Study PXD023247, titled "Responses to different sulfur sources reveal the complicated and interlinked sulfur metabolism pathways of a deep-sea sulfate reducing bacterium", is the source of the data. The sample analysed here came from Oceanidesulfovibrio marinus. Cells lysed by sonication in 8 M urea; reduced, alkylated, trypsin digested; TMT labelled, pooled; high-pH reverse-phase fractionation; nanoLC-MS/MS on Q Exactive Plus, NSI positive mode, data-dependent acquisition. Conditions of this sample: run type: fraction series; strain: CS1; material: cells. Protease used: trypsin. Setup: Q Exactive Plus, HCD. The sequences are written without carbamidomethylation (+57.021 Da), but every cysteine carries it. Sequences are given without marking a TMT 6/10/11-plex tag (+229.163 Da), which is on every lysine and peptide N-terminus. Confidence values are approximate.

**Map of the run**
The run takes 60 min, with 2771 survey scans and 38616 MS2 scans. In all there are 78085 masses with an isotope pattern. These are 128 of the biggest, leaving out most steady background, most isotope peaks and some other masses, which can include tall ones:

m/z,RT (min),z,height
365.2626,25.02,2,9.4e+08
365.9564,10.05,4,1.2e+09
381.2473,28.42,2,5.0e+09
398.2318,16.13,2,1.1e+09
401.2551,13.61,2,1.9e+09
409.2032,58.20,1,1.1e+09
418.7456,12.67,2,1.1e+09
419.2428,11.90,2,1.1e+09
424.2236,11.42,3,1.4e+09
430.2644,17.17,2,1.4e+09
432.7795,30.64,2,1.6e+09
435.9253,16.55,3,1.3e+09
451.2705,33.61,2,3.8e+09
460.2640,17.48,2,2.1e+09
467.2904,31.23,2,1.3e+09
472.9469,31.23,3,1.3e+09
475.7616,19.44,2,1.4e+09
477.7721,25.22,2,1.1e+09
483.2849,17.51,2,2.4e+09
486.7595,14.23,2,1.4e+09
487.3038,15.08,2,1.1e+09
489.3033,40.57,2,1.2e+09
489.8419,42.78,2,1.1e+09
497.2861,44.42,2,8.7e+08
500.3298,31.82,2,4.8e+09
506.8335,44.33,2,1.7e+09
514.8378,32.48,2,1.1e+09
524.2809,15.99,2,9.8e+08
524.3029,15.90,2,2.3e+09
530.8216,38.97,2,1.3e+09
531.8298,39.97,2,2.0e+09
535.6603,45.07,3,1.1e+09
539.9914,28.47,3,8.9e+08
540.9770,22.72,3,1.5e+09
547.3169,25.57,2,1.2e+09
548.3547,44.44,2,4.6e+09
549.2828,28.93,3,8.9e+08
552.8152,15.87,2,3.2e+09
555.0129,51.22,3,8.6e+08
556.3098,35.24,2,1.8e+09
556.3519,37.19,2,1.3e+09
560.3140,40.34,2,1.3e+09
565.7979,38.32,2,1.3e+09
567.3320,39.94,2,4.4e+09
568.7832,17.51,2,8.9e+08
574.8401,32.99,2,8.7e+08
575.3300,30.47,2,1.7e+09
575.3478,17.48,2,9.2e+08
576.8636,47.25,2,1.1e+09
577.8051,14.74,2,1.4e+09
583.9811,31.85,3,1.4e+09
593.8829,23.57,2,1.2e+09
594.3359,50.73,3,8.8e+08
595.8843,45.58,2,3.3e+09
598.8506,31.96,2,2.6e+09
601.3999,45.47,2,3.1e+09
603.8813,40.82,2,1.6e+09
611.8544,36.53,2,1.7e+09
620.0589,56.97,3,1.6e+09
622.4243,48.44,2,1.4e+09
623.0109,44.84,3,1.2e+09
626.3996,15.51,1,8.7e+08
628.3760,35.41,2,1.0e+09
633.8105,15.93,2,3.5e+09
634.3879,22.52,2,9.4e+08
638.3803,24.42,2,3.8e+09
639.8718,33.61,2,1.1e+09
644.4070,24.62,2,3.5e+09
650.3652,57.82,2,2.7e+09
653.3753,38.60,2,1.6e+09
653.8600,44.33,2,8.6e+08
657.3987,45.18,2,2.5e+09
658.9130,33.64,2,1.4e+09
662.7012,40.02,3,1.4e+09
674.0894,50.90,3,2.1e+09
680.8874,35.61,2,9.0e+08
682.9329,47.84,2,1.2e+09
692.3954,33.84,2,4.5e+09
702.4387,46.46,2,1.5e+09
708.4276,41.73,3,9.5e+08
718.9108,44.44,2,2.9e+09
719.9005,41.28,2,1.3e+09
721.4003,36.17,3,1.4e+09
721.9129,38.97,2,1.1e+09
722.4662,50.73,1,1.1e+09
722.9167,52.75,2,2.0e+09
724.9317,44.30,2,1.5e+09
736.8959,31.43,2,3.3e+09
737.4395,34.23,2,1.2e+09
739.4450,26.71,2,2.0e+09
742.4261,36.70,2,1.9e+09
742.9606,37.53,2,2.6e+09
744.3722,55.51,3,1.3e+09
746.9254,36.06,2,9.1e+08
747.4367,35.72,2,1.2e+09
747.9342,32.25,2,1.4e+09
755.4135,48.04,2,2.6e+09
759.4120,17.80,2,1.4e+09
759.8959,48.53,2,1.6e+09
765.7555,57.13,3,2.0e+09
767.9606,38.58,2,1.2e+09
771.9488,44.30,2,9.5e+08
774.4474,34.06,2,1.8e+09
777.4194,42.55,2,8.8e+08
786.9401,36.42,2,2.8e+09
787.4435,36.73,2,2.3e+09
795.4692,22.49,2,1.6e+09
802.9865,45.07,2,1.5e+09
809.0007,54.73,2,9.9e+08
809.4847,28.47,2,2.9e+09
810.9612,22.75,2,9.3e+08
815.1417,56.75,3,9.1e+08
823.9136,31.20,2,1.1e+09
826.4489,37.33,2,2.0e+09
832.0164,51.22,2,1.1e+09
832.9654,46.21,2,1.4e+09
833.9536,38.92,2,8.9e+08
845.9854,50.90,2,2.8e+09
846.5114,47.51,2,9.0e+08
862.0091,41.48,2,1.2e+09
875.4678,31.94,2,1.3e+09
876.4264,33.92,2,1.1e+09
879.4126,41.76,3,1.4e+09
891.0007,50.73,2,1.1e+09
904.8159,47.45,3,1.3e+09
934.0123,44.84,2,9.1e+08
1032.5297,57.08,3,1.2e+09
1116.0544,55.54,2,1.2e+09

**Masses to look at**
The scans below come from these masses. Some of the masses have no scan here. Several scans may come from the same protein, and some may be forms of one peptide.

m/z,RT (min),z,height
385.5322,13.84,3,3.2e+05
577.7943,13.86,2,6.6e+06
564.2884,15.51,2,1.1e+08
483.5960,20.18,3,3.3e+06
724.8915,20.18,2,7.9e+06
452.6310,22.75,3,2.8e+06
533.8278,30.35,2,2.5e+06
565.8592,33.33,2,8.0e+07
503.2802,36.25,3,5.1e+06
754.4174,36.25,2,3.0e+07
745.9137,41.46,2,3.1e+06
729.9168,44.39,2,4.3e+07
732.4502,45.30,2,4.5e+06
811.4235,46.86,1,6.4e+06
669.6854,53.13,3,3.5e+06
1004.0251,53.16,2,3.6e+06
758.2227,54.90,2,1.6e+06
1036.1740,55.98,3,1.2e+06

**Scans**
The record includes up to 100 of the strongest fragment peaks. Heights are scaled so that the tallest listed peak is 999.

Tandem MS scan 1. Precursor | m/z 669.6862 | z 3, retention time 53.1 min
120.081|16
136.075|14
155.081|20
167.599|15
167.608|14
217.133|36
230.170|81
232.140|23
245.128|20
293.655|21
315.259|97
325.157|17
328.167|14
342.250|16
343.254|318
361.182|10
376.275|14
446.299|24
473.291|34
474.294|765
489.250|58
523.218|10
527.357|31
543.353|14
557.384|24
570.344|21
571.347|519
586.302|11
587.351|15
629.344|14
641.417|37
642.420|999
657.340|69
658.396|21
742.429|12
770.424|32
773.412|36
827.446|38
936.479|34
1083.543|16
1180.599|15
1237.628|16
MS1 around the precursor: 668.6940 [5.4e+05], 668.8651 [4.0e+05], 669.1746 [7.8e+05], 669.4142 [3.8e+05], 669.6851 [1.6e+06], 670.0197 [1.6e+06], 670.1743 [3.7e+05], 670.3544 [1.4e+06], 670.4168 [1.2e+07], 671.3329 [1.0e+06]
Shortlist:
* GSDPALGPFYDAILEGR	highly likely
Protein: TraB/GumN family protein (E8L03_09500, A0ABX6NF07)
Labelled peaks: 120.081 (Imm-F) | 136.075 (Imm-Y) | 230.170 (cleaved tag) | 232.140 (y2) | 361.182 (y3) | 489.250 (b3) | 586.302 (b4) | 587.351 (y5) | 629.344 (a5) | 657.340 (b5) | 742.429 (a6) | 770.424 (b6) | 773.412 (y7) | 827.446 (b7) | 936.479 (y8) | 1083.543 (y9) | 1180.599 (y10) | 1237.628 (y11)

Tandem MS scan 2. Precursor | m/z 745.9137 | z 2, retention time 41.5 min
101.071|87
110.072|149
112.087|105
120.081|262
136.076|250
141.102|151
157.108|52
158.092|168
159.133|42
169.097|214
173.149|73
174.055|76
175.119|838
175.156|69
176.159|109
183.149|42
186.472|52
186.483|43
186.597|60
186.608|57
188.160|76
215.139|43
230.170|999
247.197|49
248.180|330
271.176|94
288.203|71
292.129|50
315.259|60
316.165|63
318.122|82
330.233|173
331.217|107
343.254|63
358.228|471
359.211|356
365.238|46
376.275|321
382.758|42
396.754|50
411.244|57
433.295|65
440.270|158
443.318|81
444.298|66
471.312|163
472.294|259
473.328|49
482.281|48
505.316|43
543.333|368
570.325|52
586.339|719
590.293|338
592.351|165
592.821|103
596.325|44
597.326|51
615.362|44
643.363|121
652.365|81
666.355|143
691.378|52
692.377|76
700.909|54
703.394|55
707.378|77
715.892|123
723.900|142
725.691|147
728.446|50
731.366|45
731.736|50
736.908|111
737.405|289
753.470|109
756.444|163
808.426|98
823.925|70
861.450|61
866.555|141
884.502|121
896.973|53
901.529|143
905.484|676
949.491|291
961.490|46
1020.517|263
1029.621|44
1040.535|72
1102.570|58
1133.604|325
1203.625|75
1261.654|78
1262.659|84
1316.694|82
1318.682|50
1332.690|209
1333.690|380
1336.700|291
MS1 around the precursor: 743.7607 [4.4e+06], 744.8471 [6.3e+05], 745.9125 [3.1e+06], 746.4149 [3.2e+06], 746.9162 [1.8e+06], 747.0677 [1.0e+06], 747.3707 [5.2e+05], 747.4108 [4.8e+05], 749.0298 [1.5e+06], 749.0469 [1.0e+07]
Shortlist:
* QLDGLQW[+31.9898]TLR	highly likely
Protein: Phenylacetate-coenzyme A ligase (DQK91_03350, A0A6P1ZJE3)
Labelled peaks: 101.071 (Imm-Q) | 112.087 (Imm-R-NH3) | 157.108 (y1-H2O) | 158.092 (y1-NH3) | 175.119 (y1) | 230.170 (cleaved tag) | 271.176 (y2-NH3) | 288.203 (y2) | 330.233 (a1) | 358.228 (b1) | 443.318 (a2) | 471.312 (b2) | 586.339 (b3) | 590.293 (y4-NH3) | 615.362 (a4) | 643.363 (b4) | 728.446 (a5) | 736.908 (precursor-H2O 2+) | 737.405 (precursor-NH3 2+) | 756.444 (b5) | 884.502 (b6) | 905.484 (y7) | 1020.517 (y8) | 1102.570 (b7) | 1133.604 (y9) | 1203.625 (b8) | 1316.694 (b9)

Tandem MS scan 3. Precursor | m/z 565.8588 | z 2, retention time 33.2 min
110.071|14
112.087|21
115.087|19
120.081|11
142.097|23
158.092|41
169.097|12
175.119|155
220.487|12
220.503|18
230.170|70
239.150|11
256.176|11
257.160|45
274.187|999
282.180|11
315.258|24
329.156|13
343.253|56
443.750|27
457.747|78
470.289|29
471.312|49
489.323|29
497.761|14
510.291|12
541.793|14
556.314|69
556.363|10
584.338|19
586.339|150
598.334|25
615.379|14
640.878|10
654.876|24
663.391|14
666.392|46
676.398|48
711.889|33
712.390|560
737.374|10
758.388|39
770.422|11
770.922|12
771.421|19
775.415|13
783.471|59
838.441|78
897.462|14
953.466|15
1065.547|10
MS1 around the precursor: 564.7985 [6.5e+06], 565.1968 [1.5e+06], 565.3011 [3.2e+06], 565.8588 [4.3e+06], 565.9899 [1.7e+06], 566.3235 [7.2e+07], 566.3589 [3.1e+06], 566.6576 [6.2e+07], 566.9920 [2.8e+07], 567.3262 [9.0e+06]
Shortlist:
* GAVVLSSLR	highly likely
Protein: Methyl-accepting transducer domain-containing protein (E8L03_04810, A0ABX6NE01)
Labelled peaks: 112.087 (Imm-R-NH3) | 158.092 (y1-NH3) | 175.119 (y1) | 230.170 (cleaved tag) | 556.363 (b4)

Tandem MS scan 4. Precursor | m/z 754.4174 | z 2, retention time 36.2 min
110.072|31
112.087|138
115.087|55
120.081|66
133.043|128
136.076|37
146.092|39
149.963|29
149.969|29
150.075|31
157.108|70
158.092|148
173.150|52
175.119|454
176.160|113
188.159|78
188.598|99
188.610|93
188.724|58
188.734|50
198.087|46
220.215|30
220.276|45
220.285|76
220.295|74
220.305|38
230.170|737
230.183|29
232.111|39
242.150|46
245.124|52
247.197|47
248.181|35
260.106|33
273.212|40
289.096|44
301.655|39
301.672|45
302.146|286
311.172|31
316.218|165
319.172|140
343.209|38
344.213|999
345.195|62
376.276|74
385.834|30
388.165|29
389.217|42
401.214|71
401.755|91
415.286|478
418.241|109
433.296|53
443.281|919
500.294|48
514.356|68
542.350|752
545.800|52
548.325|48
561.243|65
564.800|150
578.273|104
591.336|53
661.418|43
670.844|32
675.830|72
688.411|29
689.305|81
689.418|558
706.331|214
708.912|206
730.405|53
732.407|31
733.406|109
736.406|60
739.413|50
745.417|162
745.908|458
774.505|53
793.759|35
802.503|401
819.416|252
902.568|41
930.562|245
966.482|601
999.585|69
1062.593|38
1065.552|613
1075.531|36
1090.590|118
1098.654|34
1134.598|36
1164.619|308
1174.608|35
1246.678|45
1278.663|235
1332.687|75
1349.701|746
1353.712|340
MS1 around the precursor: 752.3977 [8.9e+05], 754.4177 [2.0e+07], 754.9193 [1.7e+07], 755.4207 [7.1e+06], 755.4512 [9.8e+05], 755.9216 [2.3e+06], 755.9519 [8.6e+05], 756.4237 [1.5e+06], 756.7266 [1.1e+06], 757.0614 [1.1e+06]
Shortlist:
* NVVFIQCVGSR	almost certain
Protein: Disulfide reductase (DQK91_21720, A0A6P1ZBR9)
Labelled peaks: 112.087 (Imm-R-NH3) | 120.081 (Imm-F) | 133.043 (Imm-C(cam)) | 157.108 (y1-H2O) | 158.092 (y1-NH3) | 175.119 (y1) | 230.170 (cleaved tag) | 232.111 (int CV-CO) | 242.150 (int IQ) | 245.124 (y2-NH3) | 260.106 (int CV) | 289.096 (int QC) | 302.146 (y3-NH3) | 316.218 (a1) | 319.172 (y3) | 344.213 (b1) | 388.165 (int QCV) | 389.217 (int FIQ) | 401.214 (y4-NH3) | 415.286 (a2) | 418.241 (y4) | 443.281 (b2) | 514.356 (a3) | 542.350 (b3) | 561.243 (y5-NH3) | 578.273 (y5) | 689.305 (y6-NH3) | 689.418 (b4) | 706.331 (y6) | 745.417 (precursor-H2O 2+) | 745.908 (precursor-NH3 2+) | 774.505 (a5) | 802.503 (b5) | 819.416 (y7) | 902.568 (a6) | 930.562 (b6) | 966.482 (y8) | 1062.593 (a7) | 1065.552 (y9) | 1090.590 (b7) | 1164.619 (y10) | 1246.678 (b9)

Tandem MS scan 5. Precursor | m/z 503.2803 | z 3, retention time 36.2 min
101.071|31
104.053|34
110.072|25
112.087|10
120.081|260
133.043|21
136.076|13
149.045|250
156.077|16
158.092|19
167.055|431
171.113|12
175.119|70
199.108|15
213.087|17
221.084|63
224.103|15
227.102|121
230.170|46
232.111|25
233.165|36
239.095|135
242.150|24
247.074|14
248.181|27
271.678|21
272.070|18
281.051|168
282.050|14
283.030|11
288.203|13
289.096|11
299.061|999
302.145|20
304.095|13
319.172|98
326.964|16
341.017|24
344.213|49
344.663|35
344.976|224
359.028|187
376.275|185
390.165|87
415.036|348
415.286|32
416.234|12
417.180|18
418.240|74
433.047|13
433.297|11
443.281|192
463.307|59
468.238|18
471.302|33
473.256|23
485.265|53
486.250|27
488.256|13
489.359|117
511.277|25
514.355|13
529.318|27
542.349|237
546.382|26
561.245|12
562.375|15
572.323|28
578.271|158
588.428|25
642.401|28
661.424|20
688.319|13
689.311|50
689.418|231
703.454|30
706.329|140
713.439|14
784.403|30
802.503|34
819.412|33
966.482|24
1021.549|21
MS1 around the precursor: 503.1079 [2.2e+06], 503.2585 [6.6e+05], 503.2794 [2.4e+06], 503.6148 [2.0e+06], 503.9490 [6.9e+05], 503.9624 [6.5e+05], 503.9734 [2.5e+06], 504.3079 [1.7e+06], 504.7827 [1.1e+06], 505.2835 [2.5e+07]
Same neutral mass as scan 4, in a different charge state and at about the same time. Shared peaks include scan 4's b5, y1, y3, y4, y5, y6, y7 and y8.
Shortlist:
* NVVFIQCVGSR	almost certain
Protein: Disulfide reductase (DQK91_21720, A0A6P1ZBR9)
Labelled peaks: 101.071 (Imm-Q) | 112.087 (Imm-R-NH3) | 120.081 (Imm-F) | 133.043 (Imm-C(cam)) | 158.092 (y1-NH3) | 175.119 (y1) | 230.170 (cleaved tag) | 302.145 (y3-NH3) | 319.172 (y3) | 344.213 (b1) | 344.663 (y6-H2O 2+) | 415.286 (a2) | 418.240 (y4) | 443.281 (b2) | 514.355 (a3) | 542.349 (b3) | 561.245 (y5-NH3) | 578.271 (y5) | 661.424 (a4) | 688.319 (y6-H2O) | 689.418 (b4) | 706.329 (y6) | 802.503 (b5) | 819.412 (y7) | 966.482 (y8)

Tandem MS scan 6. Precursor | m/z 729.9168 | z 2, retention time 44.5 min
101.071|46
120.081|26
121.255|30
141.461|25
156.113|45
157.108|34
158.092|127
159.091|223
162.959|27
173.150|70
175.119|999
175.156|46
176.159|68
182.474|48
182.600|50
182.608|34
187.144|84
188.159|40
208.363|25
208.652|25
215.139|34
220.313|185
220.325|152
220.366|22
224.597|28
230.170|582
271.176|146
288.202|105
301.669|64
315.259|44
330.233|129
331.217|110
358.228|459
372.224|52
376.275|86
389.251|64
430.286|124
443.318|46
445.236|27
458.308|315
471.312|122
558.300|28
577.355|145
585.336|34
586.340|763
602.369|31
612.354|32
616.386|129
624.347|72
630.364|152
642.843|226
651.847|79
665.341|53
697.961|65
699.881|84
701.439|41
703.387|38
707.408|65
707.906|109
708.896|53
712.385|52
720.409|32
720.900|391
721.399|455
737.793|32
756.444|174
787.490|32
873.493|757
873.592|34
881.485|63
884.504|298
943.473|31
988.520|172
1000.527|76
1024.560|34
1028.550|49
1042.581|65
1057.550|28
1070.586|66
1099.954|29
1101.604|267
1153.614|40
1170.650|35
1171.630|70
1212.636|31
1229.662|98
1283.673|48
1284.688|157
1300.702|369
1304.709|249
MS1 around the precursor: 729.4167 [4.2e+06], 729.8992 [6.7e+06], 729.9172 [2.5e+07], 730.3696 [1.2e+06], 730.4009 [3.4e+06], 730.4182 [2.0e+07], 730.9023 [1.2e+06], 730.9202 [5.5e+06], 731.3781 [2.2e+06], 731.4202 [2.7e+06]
Compared with scan 2, the neutral mass is about 31.99 Da lighter. Shared peaks include scan 2's b1, b2, b3, b5, b6, y1 and y2. Moved by the same mass: scan 2's b7 to 1070.586, b8 to 1171.630, y7 to 873.493, y8 to 988.520, y9 to 1101.604.
Shortlist:
* QLDGLQWTLR	almost certain
Protein: Phenylacetate-coenzyme A ligase (DQK91_03350, A0A6P1ZJE3)
Labelled peaks: 101.071 (Imm-Q) | 157.108 (y1-H2O) | 158.092 (y1-NH3) | 159.091 (Imm-W) | 175.119 (y1) | 187.144 (int TL-CO) | 215.139 (int TL) | 230.170 (cleaved tag) | 271.176 (y2-NH3) | 288.202 (y2) | 330.233 (a1) | 358.228 (b1) | 372.224 (y3-NH3) | 389.251 (y3) | 443.318 (a2) | 471.312 (b2) | 558.300 (y4-NH3) | 586.340 (b3) | 703.387 (y5) | 721.399 (precursor-NH3 2+) | 756.444 (b5) | 873.493 (y7) | 884.504 (b6) | 988.520 (y8) | 1042.581 (a7) | 1070.586 (b7) | 1101.604 (y9) | 1153.614 (b8-H2O) | 1171.630 (b8)

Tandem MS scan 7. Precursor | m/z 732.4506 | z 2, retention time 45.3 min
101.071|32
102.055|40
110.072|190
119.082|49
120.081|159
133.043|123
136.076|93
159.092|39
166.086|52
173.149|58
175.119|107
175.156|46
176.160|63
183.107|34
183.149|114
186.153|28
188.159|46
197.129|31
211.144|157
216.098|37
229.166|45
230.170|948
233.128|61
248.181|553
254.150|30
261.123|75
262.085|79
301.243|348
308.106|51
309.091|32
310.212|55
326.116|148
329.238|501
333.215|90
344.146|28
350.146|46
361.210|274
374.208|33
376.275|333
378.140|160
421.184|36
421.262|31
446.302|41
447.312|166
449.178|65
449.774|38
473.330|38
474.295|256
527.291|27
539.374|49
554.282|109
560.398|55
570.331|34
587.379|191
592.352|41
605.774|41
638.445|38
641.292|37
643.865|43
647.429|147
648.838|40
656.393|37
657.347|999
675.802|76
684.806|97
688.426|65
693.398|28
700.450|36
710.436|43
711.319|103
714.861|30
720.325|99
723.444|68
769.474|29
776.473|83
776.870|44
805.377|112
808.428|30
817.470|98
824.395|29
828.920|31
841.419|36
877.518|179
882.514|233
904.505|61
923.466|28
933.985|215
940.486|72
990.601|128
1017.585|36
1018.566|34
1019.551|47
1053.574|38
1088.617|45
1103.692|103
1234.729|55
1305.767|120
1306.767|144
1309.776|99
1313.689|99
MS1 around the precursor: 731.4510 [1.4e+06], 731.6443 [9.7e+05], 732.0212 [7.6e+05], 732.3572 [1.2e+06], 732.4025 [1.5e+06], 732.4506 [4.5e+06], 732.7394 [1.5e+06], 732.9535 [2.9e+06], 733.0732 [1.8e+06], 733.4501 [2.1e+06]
Shortlist:
* MLLTESLAK	almost certain
Protein: TraB/GumN family protein (E8L03_09500, A0ABX6NF07)
Labelled peaks: 102.055 (Imm-E) | 230.170 (cleaved tag) | 333.215 (a1) | 361.210 (b1) | 376.275 (y1) | 446.302 (a2) | 447.312 (y2) | 474.295 (b2) | 560.398 (y3) | 587.379 (b3) | 647.429 (y4) | 688.426 (b4) | 723.444 (precursor-H2O 2+) | 776.473 (y5) | 817.470 (b5) | 877.518 (y6) | 904.505 (b6) | 990.601 (y7) | 1017.585 (b7) | 1088.617 (b8) | 1103.692 (y8)

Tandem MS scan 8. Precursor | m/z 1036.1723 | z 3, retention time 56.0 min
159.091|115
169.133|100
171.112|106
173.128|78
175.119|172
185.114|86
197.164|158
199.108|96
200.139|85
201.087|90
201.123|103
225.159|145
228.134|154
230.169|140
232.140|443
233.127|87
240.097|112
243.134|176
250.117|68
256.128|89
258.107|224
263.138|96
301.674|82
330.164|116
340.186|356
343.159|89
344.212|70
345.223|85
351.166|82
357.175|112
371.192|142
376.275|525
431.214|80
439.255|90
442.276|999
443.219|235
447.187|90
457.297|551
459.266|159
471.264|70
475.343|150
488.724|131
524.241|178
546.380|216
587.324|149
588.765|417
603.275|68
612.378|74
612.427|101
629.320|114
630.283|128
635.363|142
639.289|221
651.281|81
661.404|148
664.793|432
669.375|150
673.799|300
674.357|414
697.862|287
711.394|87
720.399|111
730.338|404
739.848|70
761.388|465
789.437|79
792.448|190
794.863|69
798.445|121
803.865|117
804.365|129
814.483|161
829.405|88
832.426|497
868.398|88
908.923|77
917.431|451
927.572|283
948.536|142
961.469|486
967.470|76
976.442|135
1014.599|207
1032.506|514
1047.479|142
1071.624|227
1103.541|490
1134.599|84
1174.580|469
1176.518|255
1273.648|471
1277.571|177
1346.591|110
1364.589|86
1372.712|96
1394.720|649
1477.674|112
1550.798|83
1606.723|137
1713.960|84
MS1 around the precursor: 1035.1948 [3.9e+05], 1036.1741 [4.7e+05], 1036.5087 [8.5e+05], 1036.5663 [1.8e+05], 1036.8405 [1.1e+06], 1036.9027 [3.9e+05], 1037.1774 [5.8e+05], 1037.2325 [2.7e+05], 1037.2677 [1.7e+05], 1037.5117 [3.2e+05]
Shortlist:
* NLPDCM[+15.9949]AETSLEQVVAAAEASSQNLGR	almost certain
Protein: Purine nucleoside phosphorylase (E8L03_05475, A0ABX6NCV3)
Labelled peaks: 175.119 (y1) | 230.169 (cleaved tag) | 232.140 (y2) | 330.164 (int SLE) | 343.159 (int AAAE) | 344.212 (b1) | 345.223 (y3) | 357.175 (int EQV) | 371.192 (int LEQ) | 431.214 (int ETSL) | 457.297 (b2) | 459.266 (y4) | 587.324 (y5) | 669.375 (b4) | 674.357 (y6) | 761.388 (y7) | 829.405 (b5) | 832.426 (y8) | 961.469 (y9) | 976.442 (b6) | 1032.506 (y10) | 1047.479 (b7) | 1103.541 (y11) | 1174.580 (y12) | 1176.518 (b8) | 1273.648 (y13) | 1277.571 (b9) | 1346.591 (b10-H2O) | 1364.589 (b10) | 1372.712 (y14) | 1477.674 (b11) | 1606.723 (b12)

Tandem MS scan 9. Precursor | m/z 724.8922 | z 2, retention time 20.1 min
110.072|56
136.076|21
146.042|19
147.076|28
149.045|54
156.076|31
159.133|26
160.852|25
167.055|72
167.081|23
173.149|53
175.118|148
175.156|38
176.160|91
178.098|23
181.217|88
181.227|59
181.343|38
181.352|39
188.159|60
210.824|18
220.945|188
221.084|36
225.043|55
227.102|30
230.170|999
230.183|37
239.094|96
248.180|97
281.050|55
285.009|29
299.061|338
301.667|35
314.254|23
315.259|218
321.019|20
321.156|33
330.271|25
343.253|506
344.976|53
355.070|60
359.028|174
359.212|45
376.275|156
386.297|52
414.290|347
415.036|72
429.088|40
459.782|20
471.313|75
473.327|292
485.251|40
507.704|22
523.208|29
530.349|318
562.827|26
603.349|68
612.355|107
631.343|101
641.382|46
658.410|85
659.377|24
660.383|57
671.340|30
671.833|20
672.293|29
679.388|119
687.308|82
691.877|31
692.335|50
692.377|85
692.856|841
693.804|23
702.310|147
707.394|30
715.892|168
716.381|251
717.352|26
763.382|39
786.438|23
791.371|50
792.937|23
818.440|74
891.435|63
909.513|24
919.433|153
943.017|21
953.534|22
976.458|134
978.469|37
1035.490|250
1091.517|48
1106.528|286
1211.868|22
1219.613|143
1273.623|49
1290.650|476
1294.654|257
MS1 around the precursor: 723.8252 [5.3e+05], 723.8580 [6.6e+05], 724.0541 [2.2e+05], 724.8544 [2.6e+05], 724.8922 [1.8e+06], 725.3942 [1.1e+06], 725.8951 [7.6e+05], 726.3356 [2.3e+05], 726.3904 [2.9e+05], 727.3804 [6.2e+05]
Shortlist:
* LAGCCQGPK	almost certain
Protein: Disulfide reductase (DQK91_21720, A0A6P1ZBR9)
Labelled peaks: 230.170 (cleaved tag) | 315.259 (a1) | 343.253 (b1) | 376.275 (y1) | 386.297 (a2) | 414.290 (b2) | 471.313 (b3) | 473.327 (y2) | 530.349 (y3) | 603.349 (a4) | 631.343 (b4) | 641.382 (y4-NH3) | 658.410 (y4) | 715.892 (precursor-H2O 2+) | 716.381 (precursor-NH3 2+) | 763.382 (a5) | 791.371 (b5) | 818.440 (y5) | 891.435 (a6) | 919.433 (b6) | 976.458 (b7) | 978.469 (y6) | 1035.490 (y7) | 1106.528 (y8)

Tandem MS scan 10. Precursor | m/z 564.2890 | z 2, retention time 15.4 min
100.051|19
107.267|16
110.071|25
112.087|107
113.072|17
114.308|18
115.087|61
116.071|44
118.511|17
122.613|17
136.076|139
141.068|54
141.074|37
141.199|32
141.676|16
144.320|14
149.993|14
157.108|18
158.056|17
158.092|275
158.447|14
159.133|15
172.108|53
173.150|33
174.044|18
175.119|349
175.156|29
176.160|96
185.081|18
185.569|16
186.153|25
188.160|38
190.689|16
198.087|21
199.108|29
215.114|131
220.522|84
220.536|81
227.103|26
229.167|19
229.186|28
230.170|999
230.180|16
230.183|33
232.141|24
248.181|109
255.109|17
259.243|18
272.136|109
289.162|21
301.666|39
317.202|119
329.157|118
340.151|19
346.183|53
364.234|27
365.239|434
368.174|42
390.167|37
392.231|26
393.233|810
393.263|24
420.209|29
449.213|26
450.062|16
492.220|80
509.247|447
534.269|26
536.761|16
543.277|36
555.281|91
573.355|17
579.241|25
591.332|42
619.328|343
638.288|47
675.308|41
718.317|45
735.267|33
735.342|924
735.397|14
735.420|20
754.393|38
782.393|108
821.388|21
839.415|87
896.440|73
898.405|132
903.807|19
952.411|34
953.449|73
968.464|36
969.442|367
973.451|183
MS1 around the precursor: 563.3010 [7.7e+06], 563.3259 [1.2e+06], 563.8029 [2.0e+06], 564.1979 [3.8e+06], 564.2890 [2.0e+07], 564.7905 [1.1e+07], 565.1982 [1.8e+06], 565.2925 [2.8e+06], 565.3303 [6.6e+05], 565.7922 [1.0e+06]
Shortlist:
* YPEYGGGR	almost certain
Protein: Disulfide reductase (DQK91_21720, A0A6P1ZBR9)
Labelled peaks: 112.087 (Imm-R-NH3) | 136.076 (Imm-Y) | 157.108 (y1-H2O) | 158.092 (y1-NH3) | 175.119 (y1) | 199.108 (int PE-CO) | 215.114 (y2-NH3) | 227.103 (int PE) | 230.170 (cleaved tag) | 232.141 (y2) | 272.136 (y3-NH3) | 289.162 (y3) | 329.157 (y4-NH3) | 346.183 (y4) | 365.239 (a1) | 368.174 (y7 2+) | 390.167 (int PEY) | 393.233 (b1) | 492.220 (y5-NH3) | 509.247 (y5) | 555.281 (precursor-H2O 2+) | 591.332 (a3) | 619.328 (b3) | 638.288 (y6) | 718.317 (y7-NH3) | 735.342 (y7) | 754.393 (a4) | 782.393 (b4) | 839.415 (b5) | 896.440 (b6) | 953.449 (b7)

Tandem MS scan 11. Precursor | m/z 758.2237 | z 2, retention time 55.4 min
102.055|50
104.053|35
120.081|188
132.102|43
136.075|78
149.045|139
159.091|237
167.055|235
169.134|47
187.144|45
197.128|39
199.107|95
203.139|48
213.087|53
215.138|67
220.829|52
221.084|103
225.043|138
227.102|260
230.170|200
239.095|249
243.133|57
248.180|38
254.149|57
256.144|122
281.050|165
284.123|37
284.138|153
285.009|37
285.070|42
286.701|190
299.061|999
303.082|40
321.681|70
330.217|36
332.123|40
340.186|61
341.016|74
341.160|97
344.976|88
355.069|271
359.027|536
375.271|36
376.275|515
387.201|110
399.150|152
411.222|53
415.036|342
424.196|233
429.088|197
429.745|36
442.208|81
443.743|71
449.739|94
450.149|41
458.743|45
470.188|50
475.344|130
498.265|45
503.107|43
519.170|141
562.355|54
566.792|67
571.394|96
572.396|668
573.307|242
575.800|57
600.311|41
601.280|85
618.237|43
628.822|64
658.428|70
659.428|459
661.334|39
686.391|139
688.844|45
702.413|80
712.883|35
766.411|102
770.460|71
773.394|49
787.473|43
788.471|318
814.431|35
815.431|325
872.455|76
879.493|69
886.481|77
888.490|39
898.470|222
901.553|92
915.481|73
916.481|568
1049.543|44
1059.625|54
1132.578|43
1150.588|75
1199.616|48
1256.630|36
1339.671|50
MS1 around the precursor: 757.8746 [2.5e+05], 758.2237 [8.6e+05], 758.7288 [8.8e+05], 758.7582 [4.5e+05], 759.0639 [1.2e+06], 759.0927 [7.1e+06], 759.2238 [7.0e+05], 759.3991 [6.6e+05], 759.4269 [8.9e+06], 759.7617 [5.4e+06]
Shortlist: no confident match

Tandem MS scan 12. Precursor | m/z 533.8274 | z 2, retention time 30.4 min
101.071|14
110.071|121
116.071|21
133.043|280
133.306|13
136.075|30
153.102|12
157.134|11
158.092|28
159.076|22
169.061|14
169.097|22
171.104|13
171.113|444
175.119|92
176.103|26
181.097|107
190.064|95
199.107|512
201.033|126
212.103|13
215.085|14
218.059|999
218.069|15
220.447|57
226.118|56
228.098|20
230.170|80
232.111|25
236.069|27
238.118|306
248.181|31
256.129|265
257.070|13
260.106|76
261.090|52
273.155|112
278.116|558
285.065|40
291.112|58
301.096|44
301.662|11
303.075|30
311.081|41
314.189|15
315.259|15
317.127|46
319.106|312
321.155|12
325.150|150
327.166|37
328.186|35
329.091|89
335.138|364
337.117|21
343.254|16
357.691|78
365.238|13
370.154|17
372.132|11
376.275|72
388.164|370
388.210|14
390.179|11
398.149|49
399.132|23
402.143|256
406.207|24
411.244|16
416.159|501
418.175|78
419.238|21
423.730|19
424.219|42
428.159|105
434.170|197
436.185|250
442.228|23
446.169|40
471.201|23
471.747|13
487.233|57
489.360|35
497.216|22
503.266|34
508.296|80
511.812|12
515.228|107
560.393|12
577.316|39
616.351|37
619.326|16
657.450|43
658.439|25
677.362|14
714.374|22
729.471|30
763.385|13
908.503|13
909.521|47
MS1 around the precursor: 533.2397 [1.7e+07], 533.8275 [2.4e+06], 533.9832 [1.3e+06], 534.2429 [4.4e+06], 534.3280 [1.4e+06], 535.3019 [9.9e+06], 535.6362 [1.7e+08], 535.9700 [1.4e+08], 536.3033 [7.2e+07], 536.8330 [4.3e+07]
Shortlist:
* ITTLAYR	less likely
Protein: Phosphoenolpyruvate synthase (E8L03_12115, A0ABX6NG78), if the peptide is right
Labelled peaks: 136.075 (Imm-Y) | 158.092 (y1-NH3) | 175.119 (y1) | 230.170 (cleaved tag) | 315.259 (a1) | 321.155 (y2-NH3) | 343.254 (b1) | 658.439 (b4) | 729.471 (b5)
Probable co-eluting peptide: AFEHVEPAIK, 3+, precursor 533.65. Ions: 376.275 (y1) | 489.360 (y2) | 560.393 (y3) | 577.316 (b3) | 657.450 (y4) | 714.374 (b4)

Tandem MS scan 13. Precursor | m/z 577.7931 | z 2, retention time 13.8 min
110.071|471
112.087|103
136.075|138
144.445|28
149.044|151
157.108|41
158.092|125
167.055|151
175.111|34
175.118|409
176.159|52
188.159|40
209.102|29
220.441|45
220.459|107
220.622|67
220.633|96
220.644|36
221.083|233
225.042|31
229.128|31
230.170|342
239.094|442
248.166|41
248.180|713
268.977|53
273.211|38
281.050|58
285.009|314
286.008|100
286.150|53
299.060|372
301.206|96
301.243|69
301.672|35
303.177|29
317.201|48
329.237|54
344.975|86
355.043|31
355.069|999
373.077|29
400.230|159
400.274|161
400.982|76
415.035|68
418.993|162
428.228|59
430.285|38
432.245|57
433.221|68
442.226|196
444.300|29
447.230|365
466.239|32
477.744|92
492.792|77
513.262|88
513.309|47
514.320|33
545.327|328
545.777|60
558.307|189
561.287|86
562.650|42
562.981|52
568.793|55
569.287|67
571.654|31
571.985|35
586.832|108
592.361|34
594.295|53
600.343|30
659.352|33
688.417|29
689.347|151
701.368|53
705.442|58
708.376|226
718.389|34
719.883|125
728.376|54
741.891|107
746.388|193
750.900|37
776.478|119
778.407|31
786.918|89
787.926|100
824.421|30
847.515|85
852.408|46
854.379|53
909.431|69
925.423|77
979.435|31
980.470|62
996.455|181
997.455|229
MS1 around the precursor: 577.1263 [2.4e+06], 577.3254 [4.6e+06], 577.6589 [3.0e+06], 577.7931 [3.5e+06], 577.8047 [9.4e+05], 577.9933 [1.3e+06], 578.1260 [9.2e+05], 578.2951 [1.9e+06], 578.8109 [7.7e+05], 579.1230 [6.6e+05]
Shortlist:
* AMEQYGAR	highly likely
Protein: Disulfide reductase (DQK91_21720, A0A6P1ZBR9)
Labelled peaks: 112.087 (Imm-R-NH3) | 136.075 (Imm-Y) | 157.108 (y1-H2O) | 158.092 (y1-NH3) | 175.118 (y1) | 229.128 (y2-NH3) | 230.170 (cleaved tag) | 273.211 (a1) | 286.150 (y3-NH3) | 301.206 (b1) | 303.177 (y3) | 432.245 (b2) | 466.239 (y4) | 561.287 (b3) | 568.793 (precursor-H2O 2+) | 594.295 (y5) | 689.347 (b4) | 852.408 (b5) | 854.379 (y7) | 909.431 (b6) | 980.470 (b7)

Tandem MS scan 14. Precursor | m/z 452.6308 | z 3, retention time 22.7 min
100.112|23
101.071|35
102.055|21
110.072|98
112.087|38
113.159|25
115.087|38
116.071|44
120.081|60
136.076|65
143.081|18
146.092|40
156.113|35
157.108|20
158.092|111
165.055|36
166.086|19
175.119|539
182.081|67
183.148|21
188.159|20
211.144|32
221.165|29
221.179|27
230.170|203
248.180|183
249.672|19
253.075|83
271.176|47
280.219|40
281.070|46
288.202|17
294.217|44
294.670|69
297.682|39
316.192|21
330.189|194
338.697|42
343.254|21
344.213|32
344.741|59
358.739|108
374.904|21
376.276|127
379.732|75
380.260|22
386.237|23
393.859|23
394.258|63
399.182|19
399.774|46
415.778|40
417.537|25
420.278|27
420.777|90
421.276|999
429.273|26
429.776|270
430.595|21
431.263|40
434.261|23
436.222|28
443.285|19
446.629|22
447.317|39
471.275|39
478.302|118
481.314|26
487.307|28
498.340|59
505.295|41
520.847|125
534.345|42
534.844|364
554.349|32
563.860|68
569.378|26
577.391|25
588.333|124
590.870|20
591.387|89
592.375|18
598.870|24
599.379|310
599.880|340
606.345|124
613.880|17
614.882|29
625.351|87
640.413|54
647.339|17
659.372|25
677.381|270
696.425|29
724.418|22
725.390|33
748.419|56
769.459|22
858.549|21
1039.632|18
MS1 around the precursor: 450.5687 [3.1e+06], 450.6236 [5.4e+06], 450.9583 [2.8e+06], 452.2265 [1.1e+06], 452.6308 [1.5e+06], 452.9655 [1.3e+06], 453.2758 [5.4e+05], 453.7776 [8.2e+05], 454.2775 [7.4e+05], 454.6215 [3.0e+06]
Shortlist:
* KEAAPLIR	almost certain
Protein: Phenylacetate-coenzyme A ligase (DQK91_03350, A0A6P1ZJE3)
Labelled peaks: 102.055 (Imm-E) | 112.087 (Imm-R-NH3) | 157.108 (y1-H2O) | 158.092 (y1-NH3) | 175.119 (y1) | 230.170 (cleaved tag) | 249.672 (y4 2+) | 271.176 (y2-NH3) | 288.202 (y2) | 294.217 (b1 2+) | 358.739 (b2 2+) | 394.258 (b3 2+) | 429.776 (b4 2+) | 446.629 (precursor-H2O 3+) | 478.302 (b5 2+) | 481.314 (y4-NH3) | 498.340 (y4) | 534.844 (b6 2+) | 569.378 (y5) | 591.387 (b7 2+) | 640.413 (y6) | 769.459 (y7) | 858.549 (b4)

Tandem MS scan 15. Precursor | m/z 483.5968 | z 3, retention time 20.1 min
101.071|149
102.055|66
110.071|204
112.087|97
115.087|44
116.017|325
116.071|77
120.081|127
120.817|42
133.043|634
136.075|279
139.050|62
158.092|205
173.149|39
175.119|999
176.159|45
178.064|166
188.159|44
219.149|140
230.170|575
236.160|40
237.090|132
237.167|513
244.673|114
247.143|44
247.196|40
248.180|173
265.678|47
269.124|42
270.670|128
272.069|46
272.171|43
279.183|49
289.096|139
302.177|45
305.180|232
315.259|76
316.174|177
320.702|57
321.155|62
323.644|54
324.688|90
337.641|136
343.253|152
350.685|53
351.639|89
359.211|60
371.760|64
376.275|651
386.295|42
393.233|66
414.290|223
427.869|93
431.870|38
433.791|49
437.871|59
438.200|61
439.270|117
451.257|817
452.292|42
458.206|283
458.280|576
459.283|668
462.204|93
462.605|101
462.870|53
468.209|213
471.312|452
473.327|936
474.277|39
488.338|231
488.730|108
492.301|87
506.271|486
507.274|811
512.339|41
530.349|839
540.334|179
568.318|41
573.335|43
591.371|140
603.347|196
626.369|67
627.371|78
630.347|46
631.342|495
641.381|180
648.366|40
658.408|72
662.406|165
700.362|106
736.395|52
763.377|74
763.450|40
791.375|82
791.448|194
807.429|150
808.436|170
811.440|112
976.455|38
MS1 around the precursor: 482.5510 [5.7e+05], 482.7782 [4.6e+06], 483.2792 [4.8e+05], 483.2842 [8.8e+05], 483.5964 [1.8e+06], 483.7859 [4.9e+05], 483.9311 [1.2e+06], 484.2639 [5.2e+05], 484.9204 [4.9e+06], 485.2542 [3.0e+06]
Same neutral mass as scan 9, at another charge and at about the same time. Shared peaks include scan 9's b3, b4, b5, b7, y1, y2, y3 and y4.
Shortlist:
* LAGCCQGPK	almost certain
Protein: Disulfide reductase (DQK91_21720, A0A6P1ZBR9)
Labelled peaks: 101.071 (Imm-Q) | 133.043 (Imm-C(cam)) | 230.170 (cleaved tag) | 237.167 (y2 2+) | 265.678 (y3 2+) | 289.096 (int AGC) | 315.259 (a1) | 343.253 (b1) | 376.275 (y1) | 386.295 (a2) | 414.290 (b2) | 471.312 (b3) | 473.327 (y2) | 512.339 (y3-H2O) | 530.349 (y3) | 603.347 (a4) | 631.342 (b4) | 641.381 (y4-NH3) | 658.408 (y4) | 763.377 (a5) | 791.375 (b5) | 976.455 (b7)

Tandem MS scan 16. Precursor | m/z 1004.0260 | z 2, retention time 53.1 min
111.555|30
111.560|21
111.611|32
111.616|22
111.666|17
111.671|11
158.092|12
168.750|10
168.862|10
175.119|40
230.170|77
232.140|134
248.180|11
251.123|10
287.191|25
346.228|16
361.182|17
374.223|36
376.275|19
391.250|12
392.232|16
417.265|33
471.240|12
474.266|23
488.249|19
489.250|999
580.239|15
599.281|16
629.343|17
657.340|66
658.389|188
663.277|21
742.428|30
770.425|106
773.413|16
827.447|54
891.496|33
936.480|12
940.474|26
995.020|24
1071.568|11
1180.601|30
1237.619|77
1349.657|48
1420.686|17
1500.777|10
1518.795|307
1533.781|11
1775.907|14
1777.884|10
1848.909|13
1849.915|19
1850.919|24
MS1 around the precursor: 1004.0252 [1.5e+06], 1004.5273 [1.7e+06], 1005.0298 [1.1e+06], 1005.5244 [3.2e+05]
Same neutral mass as scan 1, at another charge and at about the same time. Shared peaks include scan 1's b6, b7, y2, y3, y7, y8, y10 and y11.
Shortlist:
* GSDPALGPFYDAILEGR	almost certain
Protein: TraB/GumN family protein (E8L03_09500, A0ABX6NF07)
Labelled peaks: 158.092 (y1-NH3) | 175.119 (y1) | 230.170 (cleaved tag) | 232.140 (y2) | 287.191 (b1) | 346.228 (a2) | 361.182 (y3) | 374.223 (b2) | 471.240 (b3-H2O) | 474.266 (y4) | 489.250 (b3) | 629.343 (a5) | 657.340 (b5) | 658.389 (y6) | 742.428 (a6) | 770.425 (b6) | 773.413 (y7) | 827.447 (b7) | 936.480 (y8) | 995.020 (precursor-H2O 2+) | 1071.568 (b9) | 1180.601 (y10) | 1237.619 (y11) | 1349.657 (b11) | 1420.686 (b12) | 1500.777 (y14-H2O) | 1518.795 (y14) | 1533.781 (b13) | 1775.907 (b15)

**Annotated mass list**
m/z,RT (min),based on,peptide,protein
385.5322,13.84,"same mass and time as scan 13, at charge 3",AMEQYGAR,Disulfide reductase (A0A6P1ZBR9)
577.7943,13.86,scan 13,AMEQYGAR,Disulfide reductase (A0A6P1ZBR9)
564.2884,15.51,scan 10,YPEYGGGR,Disulfide reductase (A0A6P1ZBR9)
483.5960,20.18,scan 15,LAGCCQGPK,Disulfide reductase (A0A6P1ZBR9)
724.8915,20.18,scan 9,LAGCCQGPK,Disulfide reductase (A0A6P1ZBR9)
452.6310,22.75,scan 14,KEAAPLIR,Phenylacetate-coenzyme A ligase (A0A6P1ZJE3)
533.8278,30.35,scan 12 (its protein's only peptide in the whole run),ITTLAYR (only a guess),"Phosphoenolpyruvate synthase (A0ABX6NG78), if the peptide is right (rests on one peptide)"
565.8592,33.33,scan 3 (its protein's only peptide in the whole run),GAVVLSSLR,Methyl-accepting transducer domain-containing protein (A0ABX6NE01) (rests on one peptide)
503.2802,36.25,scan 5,NVVFIQCVGSR,Disulfide reductase (A0A6P1ZBR9)
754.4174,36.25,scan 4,NVVFIQCVGSR,Disulfide reductase (A0A6P1ZBR9)
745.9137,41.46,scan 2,QLDGLQW[+31.9898]TLR,Phenylacetate-coenzyme A ligase (A0A6P1ZJE3)
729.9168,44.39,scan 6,QLDGLQWTLR,Phenylacetate-coenzyme A ligase (A0A6P1ZJE3)
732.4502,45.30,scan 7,MLLTESLAK,TraB/GumN family protein (A0ABX6NF07)
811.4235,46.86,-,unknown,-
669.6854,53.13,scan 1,GSDPALGPFYDAILEGR,TraB/GumN family protein (A0ABX6NF07)
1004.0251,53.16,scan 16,GSDPALGPFYDAILEGR,TraB/GumN family protein (A0ABX6NF07)
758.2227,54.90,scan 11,unknown,-
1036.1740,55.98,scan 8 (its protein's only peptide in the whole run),NLPDCM[+15.9949]AETSLEQVVAAAEASSQNLGR,Purine nucleoside phosphorylase (A0ABX6NCV3) (rests on one peptide)

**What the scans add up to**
- Scans 1, 7 and 16: 2 peptides of TraB/GumN family protein (E8L03_09500, A0ABX6NF07). These scans cover residues 153-161 and 249-265 of its 324 residues.
- Scans 2, 6 and 14: 2 peptides of Phenylacetate-coenzyme A ligase (DQK91_03350, A0A6P1ZJE3). These scans cover residues 20-29 and 290-297 of its 429 residues.
- Scans 4, 5, 9, 10, 13 and 15: 4 peptides of Disulfide reductase (DQK91_21720, A0A6P1ZBR9). These scans cover residues 340-347, 382-392, 446-453 and 537-545 of its 659 residues.